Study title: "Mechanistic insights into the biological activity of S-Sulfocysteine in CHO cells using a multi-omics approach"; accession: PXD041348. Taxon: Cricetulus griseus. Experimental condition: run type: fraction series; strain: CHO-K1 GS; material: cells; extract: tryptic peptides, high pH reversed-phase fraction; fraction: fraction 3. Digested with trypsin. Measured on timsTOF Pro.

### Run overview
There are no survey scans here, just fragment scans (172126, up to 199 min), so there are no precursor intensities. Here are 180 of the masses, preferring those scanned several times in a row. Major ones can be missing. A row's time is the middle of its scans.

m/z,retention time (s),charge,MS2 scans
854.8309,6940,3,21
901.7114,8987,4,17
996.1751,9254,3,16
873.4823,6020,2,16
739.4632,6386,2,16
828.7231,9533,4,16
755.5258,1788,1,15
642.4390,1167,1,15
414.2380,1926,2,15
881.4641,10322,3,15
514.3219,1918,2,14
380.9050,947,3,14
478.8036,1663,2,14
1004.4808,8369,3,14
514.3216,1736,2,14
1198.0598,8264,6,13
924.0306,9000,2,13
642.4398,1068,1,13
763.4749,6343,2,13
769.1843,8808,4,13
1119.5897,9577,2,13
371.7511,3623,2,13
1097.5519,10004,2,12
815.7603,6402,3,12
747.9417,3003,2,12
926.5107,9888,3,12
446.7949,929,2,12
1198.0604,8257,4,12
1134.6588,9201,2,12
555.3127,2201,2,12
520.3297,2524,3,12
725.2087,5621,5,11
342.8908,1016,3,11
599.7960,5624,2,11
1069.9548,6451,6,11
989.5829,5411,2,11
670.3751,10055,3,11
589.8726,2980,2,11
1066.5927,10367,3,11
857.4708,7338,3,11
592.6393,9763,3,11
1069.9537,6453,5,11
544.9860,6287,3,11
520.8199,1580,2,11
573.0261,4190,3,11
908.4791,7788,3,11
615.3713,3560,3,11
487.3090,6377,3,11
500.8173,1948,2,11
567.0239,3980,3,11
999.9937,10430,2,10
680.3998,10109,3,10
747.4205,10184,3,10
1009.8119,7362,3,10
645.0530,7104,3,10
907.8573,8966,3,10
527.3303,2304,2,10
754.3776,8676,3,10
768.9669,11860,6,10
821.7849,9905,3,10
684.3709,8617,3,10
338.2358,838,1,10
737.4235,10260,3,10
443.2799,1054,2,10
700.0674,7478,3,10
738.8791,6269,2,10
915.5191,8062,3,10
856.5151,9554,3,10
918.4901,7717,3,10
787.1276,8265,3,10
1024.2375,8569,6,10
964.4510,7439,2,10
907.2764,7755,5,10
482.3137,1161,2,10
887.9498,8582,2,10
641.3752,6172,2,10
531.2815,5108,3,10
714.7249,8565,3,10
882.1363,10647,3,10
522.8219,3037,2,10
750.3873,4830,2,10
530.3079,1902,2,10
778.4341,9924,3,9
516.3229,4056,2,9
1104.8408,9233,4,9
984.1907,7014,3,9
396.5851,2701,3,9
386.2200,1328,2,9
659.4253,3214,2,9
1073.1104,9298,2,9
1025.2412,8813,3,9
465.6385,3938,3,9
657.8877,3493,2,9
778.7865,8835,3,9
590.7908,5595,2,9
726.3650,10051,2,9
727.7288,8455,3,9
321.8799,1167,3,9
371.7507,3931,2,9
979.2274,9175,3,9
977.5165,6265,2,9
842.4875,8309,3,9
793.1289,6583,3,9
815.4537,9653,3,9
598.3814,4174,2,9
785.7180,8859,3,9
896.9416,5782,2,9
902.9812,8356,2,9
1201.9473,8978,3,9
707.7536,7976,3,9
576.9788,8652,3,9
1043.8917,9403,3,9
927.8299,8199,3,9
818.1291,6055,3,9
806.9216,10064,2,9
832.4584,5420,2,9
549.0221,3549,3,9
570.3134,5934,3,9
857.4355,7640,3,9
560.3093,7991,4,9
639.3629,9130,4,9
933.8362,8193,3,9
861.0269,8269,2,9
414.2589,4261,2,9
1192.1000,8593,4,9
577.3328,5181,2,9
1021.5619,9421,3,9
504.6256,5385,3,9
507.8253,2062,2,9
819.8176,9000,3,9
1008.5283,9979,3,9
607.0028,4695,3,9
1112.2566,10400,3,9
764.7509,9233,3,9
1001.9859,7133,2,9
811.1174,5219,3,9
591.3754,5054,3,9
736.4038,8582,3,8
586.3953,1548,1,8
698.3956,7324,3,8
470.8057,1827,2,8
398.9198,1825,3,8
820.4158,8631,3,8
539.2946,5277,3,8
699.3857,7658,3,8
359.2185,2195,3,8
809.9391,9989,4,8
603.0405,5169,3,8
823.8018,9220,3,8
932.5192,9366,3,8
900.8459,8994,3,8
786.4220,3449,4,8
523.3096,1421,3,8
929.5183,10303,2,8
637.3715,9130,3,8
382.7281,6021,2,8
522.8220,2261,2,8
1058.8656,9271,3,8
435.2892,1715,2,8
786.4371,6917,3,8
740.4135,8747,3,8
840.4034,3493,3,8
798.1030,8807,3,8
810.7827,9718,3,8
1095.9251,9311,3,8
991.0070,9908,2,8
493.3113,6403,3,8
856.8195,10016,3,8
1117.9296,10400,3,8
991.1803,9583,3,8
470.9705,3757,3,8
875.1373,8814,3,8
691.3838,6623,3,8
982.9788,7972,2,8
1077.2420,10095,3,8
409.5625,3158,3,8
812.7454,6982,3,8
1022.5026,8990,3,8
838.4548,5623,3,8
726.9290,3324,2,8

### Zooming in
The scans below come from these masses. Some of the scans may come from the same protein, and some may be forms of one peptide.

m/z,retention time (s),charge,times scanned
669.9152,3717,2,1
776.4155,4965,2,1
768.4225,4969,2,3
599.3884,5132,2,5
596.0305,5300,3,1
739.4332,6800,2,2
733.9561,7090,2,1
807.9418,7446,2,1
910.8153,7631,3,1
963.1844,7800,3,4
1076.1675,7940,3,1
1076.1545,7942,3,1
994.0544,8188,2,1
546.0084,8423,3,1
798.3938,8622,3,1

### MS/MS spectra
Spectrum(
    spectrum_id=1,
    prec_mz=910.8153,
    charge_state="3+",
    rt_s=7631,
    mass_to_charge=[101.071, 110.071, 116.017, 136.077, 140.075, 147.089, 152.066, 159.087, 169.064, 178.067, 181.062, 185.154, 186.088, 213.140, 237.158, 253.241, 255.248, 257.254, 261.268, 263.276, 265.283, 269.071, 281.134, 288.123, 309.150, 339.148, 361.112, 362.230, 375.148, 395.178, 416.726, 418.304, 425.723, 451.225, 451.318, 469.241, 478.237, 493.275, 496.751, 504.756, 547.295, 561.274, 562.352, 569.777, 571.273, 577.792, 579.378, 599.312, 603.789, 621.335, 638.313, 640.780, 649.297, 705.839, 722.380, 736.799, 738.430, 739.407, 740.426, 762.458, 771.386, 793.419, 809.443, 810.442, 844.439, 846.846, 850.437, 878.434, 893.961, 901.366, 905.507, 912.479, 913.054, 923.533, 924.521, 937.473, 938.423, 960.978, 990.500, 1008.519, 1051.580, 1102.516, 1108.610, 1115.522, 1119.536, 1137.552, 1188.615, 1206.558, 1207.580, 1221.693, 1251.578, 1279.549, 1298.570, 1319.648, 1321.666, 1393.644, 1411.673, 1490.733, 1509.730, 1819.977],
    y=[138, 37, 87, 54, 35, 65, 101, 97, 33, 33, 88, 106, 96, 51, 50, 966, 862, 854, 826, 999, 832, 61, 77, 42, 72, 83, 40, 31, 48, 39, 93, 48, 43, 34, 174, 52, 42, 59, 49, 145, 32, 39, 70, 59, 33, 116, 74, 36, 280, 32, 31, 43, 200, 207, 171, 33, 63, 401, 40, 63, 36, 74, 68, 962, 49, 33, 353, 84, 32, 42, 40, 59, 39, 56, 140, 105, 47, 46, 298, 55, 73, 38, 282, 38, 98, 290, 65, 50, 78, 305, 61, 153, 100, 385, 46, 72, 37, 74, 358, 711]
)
Shortlist:
1. (+304.21)-GMQTQSAEC(+57.02)LVIGQIAC(+57.02)QK(+304.21) | 99%
From: Selenocysteine-specific elongation factor (I79_010386, G3HIC6)
Assigned peaks:
ion	m/z
Q immonium	101.07
b1	362.23
y1	451.32
b2	493.28
y2-NH3	562.35
y2	579.38
b3	621.34
b4	722.38
y3	739.41
y4-NH3	793.42
y4	810.44
b5	850.44
y5	923.53
b6	937.47
b7-H2O	990.50
b7	1008.52
y6	1051.58
y7	1108.61
b8-H2O	1119.54
b8	1137.55
y8	1221.69
b10-NH3	1393.64
b11	1509.73

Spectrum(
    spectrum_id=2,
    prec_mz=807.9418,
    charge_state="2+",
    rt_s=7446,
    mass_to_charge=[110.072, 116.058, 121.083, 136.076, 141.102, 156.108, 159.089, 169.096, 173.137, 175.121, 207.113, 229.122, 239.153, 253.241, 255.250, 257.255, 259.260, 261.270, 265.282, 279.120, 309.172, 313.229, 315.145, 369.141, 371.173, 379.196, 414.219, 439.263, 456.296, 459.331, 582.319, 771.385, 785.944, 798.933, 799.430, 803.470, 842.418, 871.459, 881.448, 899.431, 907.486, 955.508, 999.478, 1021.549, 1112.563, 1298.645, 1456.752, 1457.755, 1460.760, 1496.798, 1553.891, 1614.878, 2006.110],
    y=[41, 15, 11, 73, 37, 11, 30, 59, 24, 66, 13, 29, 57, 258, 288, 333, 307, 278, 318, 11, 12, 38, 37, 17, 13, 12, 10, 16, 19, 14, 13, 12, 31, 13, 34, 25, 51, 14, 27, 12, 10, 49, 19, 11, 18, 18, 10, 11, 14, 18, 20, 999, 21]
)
Shortlist:
1. (+304.21)-NYTESFLPALR | 90%
From: Selenocysteine-specific elongation factor (I79_010386, G3HIC6)
Assigned peaks:
ion	m/z
Y immonium	136.08
y1	175.12
y4-NH3	439.26
y4	456.30
b2	582.32
prec-H2O²⁺	798.93
prec-NH3²⁺	799.43
y7	803.47
b5-H2O	881.45
b5	899.43
prec	1614.88

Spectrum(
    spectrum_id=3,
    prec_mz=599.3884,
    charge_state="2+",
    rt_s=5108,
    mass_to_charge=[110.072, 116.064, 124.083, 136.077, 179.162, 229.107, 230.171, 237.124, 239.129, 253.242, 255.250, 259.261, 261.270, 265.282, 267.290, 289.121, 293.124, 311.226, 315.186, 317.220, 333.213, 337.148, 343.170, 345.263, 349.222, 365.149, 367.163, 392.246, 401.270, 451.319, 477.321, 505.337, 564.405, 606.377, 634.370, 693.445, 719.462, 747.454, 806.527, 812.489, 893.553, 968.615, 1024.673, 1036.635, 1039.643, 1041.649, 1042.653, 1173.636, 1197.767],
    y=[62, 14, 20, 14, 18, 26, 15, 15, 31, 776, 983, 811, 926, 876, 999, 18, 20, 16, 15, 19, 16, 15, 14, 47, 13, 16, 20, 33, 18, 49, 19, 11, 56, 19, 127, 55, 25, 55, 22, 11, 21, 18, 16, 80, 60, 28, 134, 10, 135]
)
Shortlist: no reliable match

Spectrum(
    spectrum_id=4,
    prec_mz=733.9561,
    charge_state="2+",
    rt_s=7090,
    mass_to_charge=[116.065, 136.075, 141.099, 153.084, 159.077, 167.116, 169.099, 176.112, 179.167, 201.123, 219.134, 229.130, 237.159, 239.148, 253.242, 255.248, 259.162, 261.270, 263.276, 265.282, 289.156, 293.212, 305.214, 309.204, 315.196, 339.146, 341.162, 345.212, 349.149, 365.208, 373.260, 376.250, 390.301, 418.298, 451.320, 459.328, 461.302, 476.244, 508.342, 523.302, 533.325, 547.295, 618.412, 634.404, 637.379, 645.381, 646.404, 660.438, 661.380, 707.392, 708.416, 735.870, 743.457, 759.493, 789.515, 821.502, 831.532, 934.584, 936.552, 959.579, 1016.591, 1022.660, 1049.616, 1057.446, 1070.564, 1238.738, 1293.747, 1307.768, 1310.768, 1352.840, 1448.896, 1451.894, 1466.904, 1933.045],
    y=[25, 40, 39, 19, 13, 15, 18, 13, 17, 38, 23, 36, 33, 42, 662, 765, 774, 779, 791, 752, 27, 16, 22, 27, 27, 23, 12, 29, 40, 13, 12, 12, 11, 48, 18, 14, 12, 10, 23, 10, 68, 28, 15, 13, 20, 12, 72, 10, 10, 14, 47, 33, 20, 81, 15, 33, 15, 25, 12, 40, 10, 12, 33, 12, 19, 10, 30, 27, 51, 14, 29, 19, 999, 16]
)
Shortlist:
1. (+304.21)-IDLLAEGK(+304.21) | 90%
From: Selenocysteine-specific elongation factor (I79_010386, G3HIC6)
Assigned peaks:
ion	m/z
intact tag	305.21
a1	390.30
b1	418.30
y1	451.32
y2	508.34
b2	533.33
a3	618.41
y3	637.38
b3	646.40
y4	708.42
b4	759.49
y5	821.50
y6	934.58
b6	959.58
b7	1016.59
y7	1049.62
prec	1466.90

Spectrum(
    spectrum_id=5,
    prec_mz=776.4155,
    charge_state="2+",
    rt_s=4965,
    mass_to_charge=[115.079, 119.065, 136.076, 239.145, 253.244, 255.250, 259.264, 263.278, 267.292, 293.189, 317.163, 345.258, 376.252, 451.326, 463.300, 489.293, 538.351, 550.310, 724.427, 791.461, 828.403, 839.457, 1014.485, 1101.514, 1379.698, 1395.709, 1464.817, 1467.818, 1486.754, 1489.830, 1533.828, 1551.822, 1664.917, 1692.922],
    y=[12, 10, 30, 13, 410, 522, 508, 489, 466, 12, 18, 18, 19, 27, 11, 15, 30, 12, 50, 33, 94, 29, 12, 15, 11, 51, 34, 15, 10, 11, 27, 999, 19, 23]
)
Shortlist:
1. (+304.21)-ASSYDWSK(+304.21) | 90%
From: mRNA export factor (Rae1, G3HBL0)
Assigned peaks:
ion	m/z
Y immonium	136.08
b1	376.25
y2	538.35
b3	550.31
y3	724.43
b5	828.40
y4	839.46
b6	1014.49
b7	1101.51
prec	1551.82

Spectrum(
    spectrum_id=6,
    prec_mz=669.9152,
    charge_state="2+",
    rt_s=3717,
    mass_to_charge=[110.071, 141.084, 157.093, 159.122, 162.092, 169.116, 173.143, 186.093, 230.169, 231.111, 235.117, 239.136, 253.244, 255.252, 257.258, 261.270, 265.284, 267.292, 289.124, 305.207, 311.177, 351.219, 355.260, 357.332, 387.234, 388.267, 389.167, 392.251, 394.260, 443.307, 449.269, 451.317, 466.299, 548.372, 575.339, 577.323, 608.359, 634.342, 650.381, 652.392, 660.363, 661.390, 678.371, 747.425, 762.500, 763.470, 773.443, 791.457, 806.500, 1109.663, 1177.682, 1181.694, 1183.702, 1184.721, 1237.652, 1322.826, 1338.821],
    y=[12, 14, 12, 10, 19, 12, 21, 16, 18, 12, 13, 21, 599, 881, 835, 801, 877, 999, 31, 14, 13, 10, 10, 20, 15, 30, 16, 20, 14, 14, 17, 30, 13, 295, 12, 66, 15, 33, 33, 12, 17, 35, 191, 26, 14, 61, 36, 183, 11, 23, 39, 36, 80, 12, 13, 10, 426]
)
Shortlist:
1. (+304.21)-SGQTIPK(+304.21) | 80%
2. something unlisted | 20%
From: mRNA export factor (Rae1, G3HBL0), if the peptide is right
Assigned peaks:
ion	m/z
b1	392.25
b2	449.27
y1	451.32
y2	548.37
b3	577.32
a4	650.38
b4-H2O	660.36
prec-NH3²⁺	661.39
b4	678.37
y4	762.50
b5-H2O	773.44
b5	791.46
prec	1338.82

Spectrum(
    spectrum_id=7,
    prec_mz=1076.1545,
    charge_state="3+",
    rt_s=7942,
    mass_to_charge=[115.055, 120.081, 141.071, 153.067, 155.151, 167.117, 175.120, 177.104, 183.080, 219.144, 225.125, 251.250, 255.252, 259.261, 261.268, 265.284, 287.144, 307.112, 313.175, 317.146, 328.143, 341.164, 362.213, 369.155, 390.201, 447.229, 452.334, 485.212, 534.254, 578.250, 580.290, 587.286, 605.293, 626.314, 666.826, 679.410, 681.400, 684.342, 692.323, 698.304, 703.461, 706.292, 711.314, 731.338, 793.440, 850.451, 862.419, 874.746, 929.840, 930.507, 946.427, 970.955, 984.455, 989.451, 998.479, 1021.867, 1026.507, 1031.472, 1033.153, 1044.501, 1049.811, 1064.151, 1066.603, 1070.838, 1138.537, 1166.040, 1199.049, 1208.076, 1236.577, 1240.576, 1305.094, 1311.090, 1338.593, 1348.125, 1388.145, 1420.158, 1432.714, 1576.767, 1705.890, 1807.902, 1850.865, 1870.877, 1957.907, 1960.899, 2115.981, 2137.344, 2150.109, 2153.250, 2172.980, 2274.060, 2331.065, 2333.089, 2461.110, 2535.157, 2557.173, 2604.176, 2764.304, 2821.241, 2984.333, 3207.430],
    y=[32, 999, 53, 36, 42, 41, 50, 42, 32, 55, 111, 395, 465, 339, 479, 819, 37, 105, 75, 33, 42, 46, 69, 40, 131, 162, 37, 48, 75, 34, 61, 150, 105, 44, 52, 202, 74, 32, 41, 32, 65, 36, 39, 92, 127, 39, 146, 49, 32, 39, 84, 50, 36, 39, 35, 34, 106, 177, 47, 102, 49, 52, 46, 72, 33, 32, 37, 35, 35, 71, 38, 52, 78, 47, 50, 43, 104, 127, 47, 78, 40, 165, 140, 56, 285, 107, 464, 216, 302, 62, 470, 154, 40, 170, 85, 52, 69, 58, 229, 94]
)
Shortlist:
1. (+42.01)-SLFGSASGFGTGGTSM(+15.99)FGSTATDNHNPMK(+304.21) | 99%
From: mRNA export factor (Rae1, G3HBL0)
Assigned peaks:
ion	m/z
F immonium	120.08
b2-H2O	225.13
internal TGGT	317.15
a3	362.21
b3	390.20
b4	447.23
b5	534.25
y7²⁺	580.29
b6-H2O	587.29
b6	605.29
y3	679.41
b7	692.32
b8-H2O	731.34
y13²⁺	862.42
y5	930.51
y26³⁺	946.43
y15-NH3²⁺	970.96
y28³⁺	1033.15
y20²⁺	1166.04
b15-H2O	1338.59
y10	1432.71
y12	1576.77
y14	1870.88
y15	1957.91
y17	2115.98
y18	2172.98
y19	2274.06
y20	2331.07
y21-NH3	2461.11
y22	2535.16
y23-H2O	2604.18
y27	2984.33

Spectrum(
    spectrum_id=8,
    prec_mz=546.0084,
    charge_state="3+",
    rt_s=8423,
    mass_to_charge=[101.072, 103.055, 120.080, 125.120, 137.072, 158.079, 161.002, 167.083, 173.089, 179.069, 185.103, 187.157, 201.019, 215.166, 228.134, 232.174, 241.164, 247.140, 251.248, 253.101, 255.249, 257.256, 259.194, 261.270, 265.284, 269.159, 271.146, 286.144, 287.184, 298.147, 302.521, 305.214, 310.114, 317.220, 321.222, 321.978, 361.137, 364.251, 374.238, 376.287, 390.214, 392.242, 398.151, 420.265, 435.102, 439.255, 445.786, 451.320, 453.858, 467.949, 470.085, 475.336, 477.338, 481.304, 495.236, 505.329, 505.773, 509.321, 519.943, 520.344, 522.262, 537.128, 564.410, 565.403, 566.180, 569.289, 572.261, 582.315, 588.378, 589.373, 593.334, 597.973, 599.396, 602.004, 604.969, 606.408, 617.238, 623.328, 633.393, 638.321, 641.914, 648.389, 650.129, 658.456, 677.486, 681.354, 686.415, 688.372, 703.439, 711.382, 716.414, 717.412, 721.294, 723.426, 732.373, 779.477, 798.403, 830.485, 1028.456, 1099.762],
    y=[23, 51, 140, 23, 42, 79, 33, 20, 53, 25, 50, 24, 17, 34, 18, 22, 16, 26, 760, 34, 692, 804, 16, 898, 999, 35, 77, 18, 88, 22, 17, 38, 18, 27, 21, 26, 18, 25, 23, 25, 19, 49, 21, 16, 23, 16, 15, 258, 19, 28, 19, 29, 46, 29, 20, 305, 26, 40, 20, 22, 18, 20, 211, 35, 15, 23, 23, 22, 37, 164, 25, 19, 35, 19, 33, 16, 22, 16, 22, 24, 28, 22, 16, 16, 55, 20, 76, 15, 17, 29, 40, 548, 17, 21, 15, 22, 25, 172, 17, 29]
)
Shortlist:
1. (+304.21)-SLPDLEILK(+304.21) | 85%
2. something unlisted | 15%
From: F-box only protein 4 (Fbxo4, A0A8C2QLM7)
Assigned peaks:
ion	m/z
intact tag	305.21
a1	364.25
b1	392.24
internal LPDL	439.26
y1	451.32
a2	477.34
b2	505.33
y6-NH3²⁺	509.32
y2	564.41
y3	677.49
b4	717.41
b5	830.49

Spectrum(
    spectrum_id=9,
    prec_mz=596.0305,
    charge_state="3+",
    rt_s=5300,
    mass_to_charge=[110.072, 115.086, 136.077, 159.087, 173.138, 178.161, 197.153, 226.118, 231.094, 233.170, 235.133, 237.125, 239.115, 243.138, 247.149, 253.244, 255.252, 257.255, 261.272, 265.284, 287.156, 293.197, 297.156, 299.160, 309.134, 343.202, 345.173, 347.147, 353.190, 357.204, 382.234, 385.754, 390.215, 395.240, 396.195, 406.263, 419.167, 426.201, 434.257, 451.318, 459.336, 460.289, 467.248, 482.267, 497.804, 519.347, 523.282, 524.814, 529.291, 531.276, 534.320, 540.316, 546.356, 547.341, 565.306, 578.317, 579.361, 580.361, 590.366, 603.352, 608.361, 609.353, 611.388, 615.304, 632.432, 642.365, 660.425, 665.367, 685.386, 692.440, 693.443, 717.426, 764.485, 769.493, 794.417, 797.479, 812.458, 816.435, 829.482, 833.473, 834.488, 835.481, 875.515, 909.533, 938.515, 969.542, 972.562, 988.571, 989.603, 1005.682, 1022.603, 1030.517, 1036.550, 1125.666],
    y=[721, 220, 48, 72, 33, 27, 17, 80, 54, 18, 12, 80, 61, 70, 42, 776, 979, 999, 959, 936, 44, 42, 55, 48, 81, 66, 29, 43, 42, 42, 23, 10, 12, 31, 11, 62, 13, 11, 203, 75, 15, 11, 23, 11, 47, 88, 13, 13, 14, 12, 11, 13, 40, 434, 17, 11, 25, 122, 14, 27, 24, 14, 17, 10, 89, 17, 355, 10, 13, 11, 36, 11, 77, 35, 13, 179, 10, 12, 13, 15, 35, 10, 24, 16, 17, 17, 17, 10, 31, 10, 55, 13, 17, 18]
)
Shortlist:
1. (+304.21)-ELIHPQAIEK(+304.21) | 99%
From: Arginyl-tRNA--protein transferase 1 (Ate1, A0A8C2MA08)
Assigned peaks:
ion	m/z
H immonium	110.07
internal PQA	297.16
a1	406.26
b1	434.26
y1	451.32
a2	519.35
b2	547.34
y2	580.36
a3	632.43
b3	660.43
y3	693.44
y4	764.49
a4	769.49
b4	797.48
y5-NH3	875.52
y6-NH3	972.56
y6	989.60
b6	1022.60

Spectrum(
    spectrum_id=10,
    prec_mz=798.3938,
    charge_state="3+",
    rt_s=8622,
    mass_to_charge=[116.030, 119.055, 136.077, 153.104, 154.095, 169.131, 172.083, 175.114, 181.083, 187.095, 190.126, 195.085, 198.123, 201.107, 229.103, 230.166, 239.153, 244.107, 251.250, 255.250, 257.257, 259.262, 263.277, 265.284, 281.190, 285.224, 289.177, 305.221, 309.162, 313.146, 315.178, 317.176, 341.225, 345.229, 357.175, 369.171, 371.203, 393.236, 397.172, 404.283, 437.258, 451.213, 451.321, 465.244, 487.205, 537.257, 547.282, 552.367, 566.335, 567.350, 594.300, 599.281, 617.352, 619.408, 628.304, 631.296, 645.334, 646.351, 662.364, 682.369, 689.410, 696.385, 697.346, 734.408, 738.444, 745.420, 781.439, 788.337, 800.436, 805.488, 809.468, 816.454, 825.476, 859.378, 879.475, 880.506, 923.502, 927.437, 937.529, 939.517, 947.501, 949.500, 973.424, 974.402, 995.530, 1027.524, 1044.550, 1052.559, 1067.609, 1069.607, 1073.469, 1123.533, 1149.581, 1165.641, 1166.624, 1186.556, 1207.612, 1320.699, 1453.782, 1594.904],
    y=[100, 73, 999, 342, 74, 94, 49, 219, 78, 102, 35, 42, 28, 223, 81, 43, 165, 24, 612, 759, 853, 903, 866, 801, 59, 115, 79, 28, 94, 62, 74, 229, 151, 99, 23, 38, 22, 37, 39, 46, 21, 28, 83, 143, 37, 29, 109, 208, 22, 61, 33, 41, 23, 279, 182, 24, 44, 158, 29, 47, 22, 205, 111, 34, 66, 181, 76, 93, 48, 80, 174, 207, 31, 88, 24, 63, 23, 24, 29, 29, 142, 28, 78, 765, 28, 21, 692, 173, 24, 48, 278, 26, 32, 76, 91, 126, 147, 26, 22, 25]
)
Shortlist:
1. (+304.21)-C(+57.02)YC(+57.02)ADVIYPMAVVATAER | 99%
From: mRNA export factor (Rae1, G3HBL0)
Assigned peaks:
ion	m/z
Y immonium	136.08
b1	465.24
y5	547.28
b2	628.30
y6	646.35
y7	745.42
b3	788.34
y8	816.45
b4	859.38
y9	947.50
b5	974.40
y10-NH3	1027.52
y10	1044.55
b6	1073.47
b7	1186.56
y11	1207.61
y12	1320.70

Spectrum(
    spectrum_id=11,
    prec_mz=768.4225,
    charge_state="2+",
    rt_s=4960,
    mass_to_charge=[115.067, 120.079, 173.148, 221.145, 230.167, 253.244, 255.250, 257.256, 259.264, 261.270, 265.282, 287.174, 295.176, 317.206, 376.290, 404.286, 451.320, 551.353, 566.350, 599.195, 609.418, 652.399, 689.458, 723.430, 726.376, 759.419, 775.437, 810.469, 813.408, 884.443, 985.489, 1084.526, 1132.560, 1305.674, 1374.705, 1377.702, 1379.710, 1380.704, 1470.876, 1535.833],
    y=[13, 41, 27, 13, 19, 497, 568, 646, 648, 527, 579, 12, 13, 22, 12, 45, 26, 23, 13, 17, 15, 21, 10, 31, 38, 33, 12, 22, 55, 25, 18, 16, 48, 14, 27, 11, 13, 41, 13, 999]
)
Shortlist:
1. (+304.21)-VFTASC(+57.02)DK(+304.21) | 90%
From: mRNA export factor (Rae1, G3HBL0)
Assigned peaks:
ion	m/z
F immonium	120.08
a1	376.29
b1	404.29
y1	451.32
b2	551.35
y2	566.35
b3	652.40
b4	723.43
y3	726.38
prec-H2O²⁺	759.42
b5	810.47
y4	813.41
y5	884.44
y6	985.49
y7	1132.56
prec	1535.83

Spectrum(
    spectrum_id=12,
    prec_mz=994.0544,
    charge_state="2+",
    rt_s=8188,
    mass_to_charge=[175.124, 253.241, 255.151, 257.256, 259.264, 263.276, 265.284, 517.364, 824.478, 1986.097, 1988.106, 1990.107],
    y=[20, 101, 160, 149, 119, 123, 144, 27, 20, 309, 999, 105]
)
Shortlist:
1. (+304.21)-LVPASFEDPEFK(+304.21) | 60%
2. something unlisted | 40%
From: Arginyl-tRNA--protein transferase 1 (Ate1, A0A8C2MA08), if the peptide is right
Assigned peaks:
ion	m/z
b2	517.36
y4	824.48

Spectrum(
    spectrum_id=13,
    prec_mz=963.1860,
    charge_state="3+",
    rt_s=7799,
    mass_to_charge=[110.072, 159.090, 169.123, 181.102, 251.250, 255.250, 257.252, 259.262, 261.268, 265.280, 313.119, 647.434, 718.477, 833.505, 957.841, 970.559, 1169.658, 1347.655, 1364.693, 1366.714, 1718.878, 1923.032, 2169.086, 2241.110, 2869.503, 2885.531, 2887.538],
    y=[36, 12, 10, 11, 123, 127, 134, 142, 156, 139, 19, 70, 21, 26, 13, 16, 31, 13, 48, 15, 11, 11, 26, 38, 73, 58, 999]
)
Shortlist:
1. (+304.21)-MWDLNSNQAIQIAQHDAPVK(+304.21) | 90%
From: mRNA export factor (Rae1, G3HBL0)
Assigned peaks:
ion	m/z
H immonium	110.07
W immonium	159.09
y3	647.43
y4	718.48
y5	833.51
y6	970.56
y8	1169.66
b12	1718.88
b17	2241.11
prec	2887.54

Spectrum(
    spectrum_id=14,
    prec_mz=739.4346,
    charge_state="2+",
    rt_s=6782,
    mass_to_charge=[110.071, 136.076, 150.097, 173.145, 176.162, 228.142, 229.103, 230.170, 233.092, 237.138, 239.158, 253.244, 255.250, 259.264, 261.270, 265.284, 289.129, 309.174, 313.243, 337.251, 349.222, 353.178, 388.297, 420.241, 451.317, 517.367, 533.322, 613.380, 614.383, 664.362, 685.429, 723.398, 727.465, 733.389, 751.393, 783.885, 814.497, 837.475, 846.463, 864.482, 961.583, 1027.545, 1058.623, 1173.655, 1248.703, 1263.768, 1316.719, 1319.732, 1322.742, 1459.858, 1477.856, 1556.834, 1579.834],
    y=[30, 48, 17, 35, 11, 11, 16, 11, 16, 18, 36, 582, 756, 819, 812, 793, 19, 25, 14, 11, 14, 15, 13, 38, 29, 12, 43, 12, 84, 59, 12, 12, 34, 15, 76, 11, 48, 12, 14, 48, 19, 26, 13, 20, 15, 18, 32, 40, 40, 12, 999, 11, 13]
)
Shortlist:
1. (+304.21)-DIMSIYK(+304.21) | 90%
From: Ubiquitin-conjugating enzyme E2 Z (Ube2z, A0A9J7JX17)
Assigned peaks:
ion	m/z
Y immonium	136.08
b1	420.24
y1	451.32
b2	533.32
y2	614.38
b3	664.36
a4	723.40
y3	727.47
b4-H2O	733.39
b4	751.39
y4	814.50
b5-H2O	846.46
b5	864.48
b6	1027.55
y6	1058.62
prec	1477.86

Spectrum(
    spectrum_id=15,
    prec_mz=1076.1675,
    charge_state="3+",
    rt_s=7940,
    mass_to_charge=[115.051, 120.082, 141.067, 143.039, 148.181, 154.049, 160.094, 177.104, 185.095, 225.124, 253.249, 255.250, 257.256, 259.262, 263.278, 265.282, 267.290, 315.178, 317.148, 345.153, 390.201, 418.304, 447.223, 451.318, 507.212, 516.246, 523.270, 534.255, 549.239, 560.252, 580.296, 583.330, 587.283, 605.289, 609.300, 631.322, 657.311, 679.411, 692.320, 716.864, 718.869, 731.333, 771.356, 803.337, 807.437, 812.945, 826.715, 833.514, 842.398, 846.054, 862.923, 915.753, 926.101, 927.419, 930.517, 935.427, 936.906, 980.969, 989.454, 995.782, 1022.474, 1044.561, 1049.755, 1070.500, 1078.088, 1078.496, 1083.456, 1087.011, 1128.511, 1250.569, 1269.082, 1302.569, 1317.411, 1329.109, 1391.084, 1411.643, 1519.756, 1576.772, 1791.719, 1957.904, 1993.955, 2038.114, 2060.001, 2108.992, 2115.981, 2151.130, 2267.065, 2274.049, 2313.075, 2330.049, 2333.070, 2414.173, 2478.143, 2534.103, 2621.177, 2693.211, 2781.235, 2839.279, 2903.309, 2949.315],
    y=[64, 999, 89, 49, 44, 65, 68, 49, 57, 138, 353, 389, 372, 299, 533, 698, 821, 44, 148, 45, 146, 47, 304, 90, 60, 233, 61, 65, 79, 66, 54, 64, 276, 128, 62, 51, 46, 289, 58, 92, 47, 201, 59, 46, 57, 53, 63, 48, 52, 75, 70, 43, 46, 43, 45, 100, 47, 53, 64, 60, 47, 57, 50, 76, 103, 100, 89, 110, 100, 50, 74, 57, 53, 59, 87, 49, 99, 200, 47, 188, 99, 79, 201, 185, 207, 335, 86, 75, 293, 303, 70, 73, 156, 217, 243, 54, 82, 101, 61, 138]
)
The same precursor as scan 7 and at about the same time. Recurring here: that scan's b7, y3, y5, y7²⁺, y12, y15, y17 and y19.
Shortlist:
1. (+42.01)-SLFGSASGFGTGGTSM(+15.99)FGSTATDNHNPMK(+304.21) | 99%
From: mRNA export factor (Rae1, G3HBL0)
Assigned peaks:
ion	m/z
F immonium	120.08
b2-H2O	225.12
internal TGGT	317.15
b3	390.20
b4	447.22
y1	451.32
b5-H2O	516.25
b5	534.26
y7²⁺	580.30
b6-H2O	587.28
b6	605.29
y3	679.41
b7	692.32
y10²⁺	716.86
b8-H2O	731.33
y14-NH3²⁺	927.42
y5	930.52
b10-H2O	935.43
y6	1044.56
prec-NH3³⁺	1070.50
y18-NH3²⁺	1078.50
y18²⁺	1087.01
y19-H2O²⁺	1128.51
y23-H2O²⁺	1302.57
y11	1519.76
y12	1576.77
y15	1957.90
y18-CH4SO	2108.99
y17	2115.98
y20-CH4SO	2267.07
y19	2274.05
y20-H2O	2313.08
y21	2478.14
y24	2693.21

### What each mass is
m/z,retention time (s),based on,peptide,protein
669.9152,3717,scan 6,(+304.21)-SGQTIPK(+304.21) (uncertain),"Rae1, if the peptide is right"
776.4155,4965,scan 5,(+304.21)-ASSYDWSK(+304.21),Rae1
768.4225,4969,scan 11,(+304.21)-VFTASC(+57.02)DK(+304.21),Rae1
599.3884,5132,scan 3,unknown,-
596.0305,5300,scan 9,(+304.21)-ELIHPQAIEK(+304.21),Ate1
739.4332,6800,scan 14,(+304.21)-DIMSIYK(+304.21),Ube2z
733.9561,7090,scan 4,(+304.21)-IDLLAEGK(+304.21),Selenocysteine-specific elongation factor (G3HIC6)
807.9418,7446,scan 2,(+304.21)-NYTESFLPALR,Selenocysteine-specific elongation factor (G3HIC6)
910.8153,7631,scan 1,(+304.21)-GMQTQSAEC(+57.02)LVIGQIAC(+57.02)QK(+304.21),Selenocysteine-specific elongation factor (G3HIC6)
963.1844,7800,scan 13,(+304.21)-MWDLNSNQAIQIAQHDAPVK(+304.21),Rae1
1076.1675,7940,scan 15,(+42.01)-SLFGSASGFGTGGTSM(+15.99)FGSTATDNHNPMK(+304.21),Rae1
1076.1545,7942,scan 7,(+42.01)-SLFGSASGFGTGGTSM(+15.99)FGSTATDNHNPMK(+304.21),Rae1
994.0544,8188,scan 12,(+304.21)-LVPASFEDPEFK(+304.21) (uncertain),"Ate1, if the peptide is right"
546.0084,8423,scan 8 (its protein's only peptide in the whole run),(+304.21)-SLPDLEILK(+304.21),Fbxo4 (rests on one peptide)
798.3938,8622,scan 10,(+304.21)-C(+57.02)YC(+57.02)ADVIYPMAVVATAER,Rae1

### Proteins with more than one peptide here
- Scans 1, 2 and 4: 3 peptides of Selenocysteine-specific elongation factor (I79_010386, G3HIC6). These scans cover residues 108-126, 134-141 and 445-455 of its 583 residues.
- Scans 5, 7, 10, 11, 13 and 15: 5 peptides of mRNA export factor (Rae1, G3HBL0). These scans cover residues 2-30, 101-108, 112-131, 173-190 and 333-340 of its 368 residues. Scan 6 may belong here too.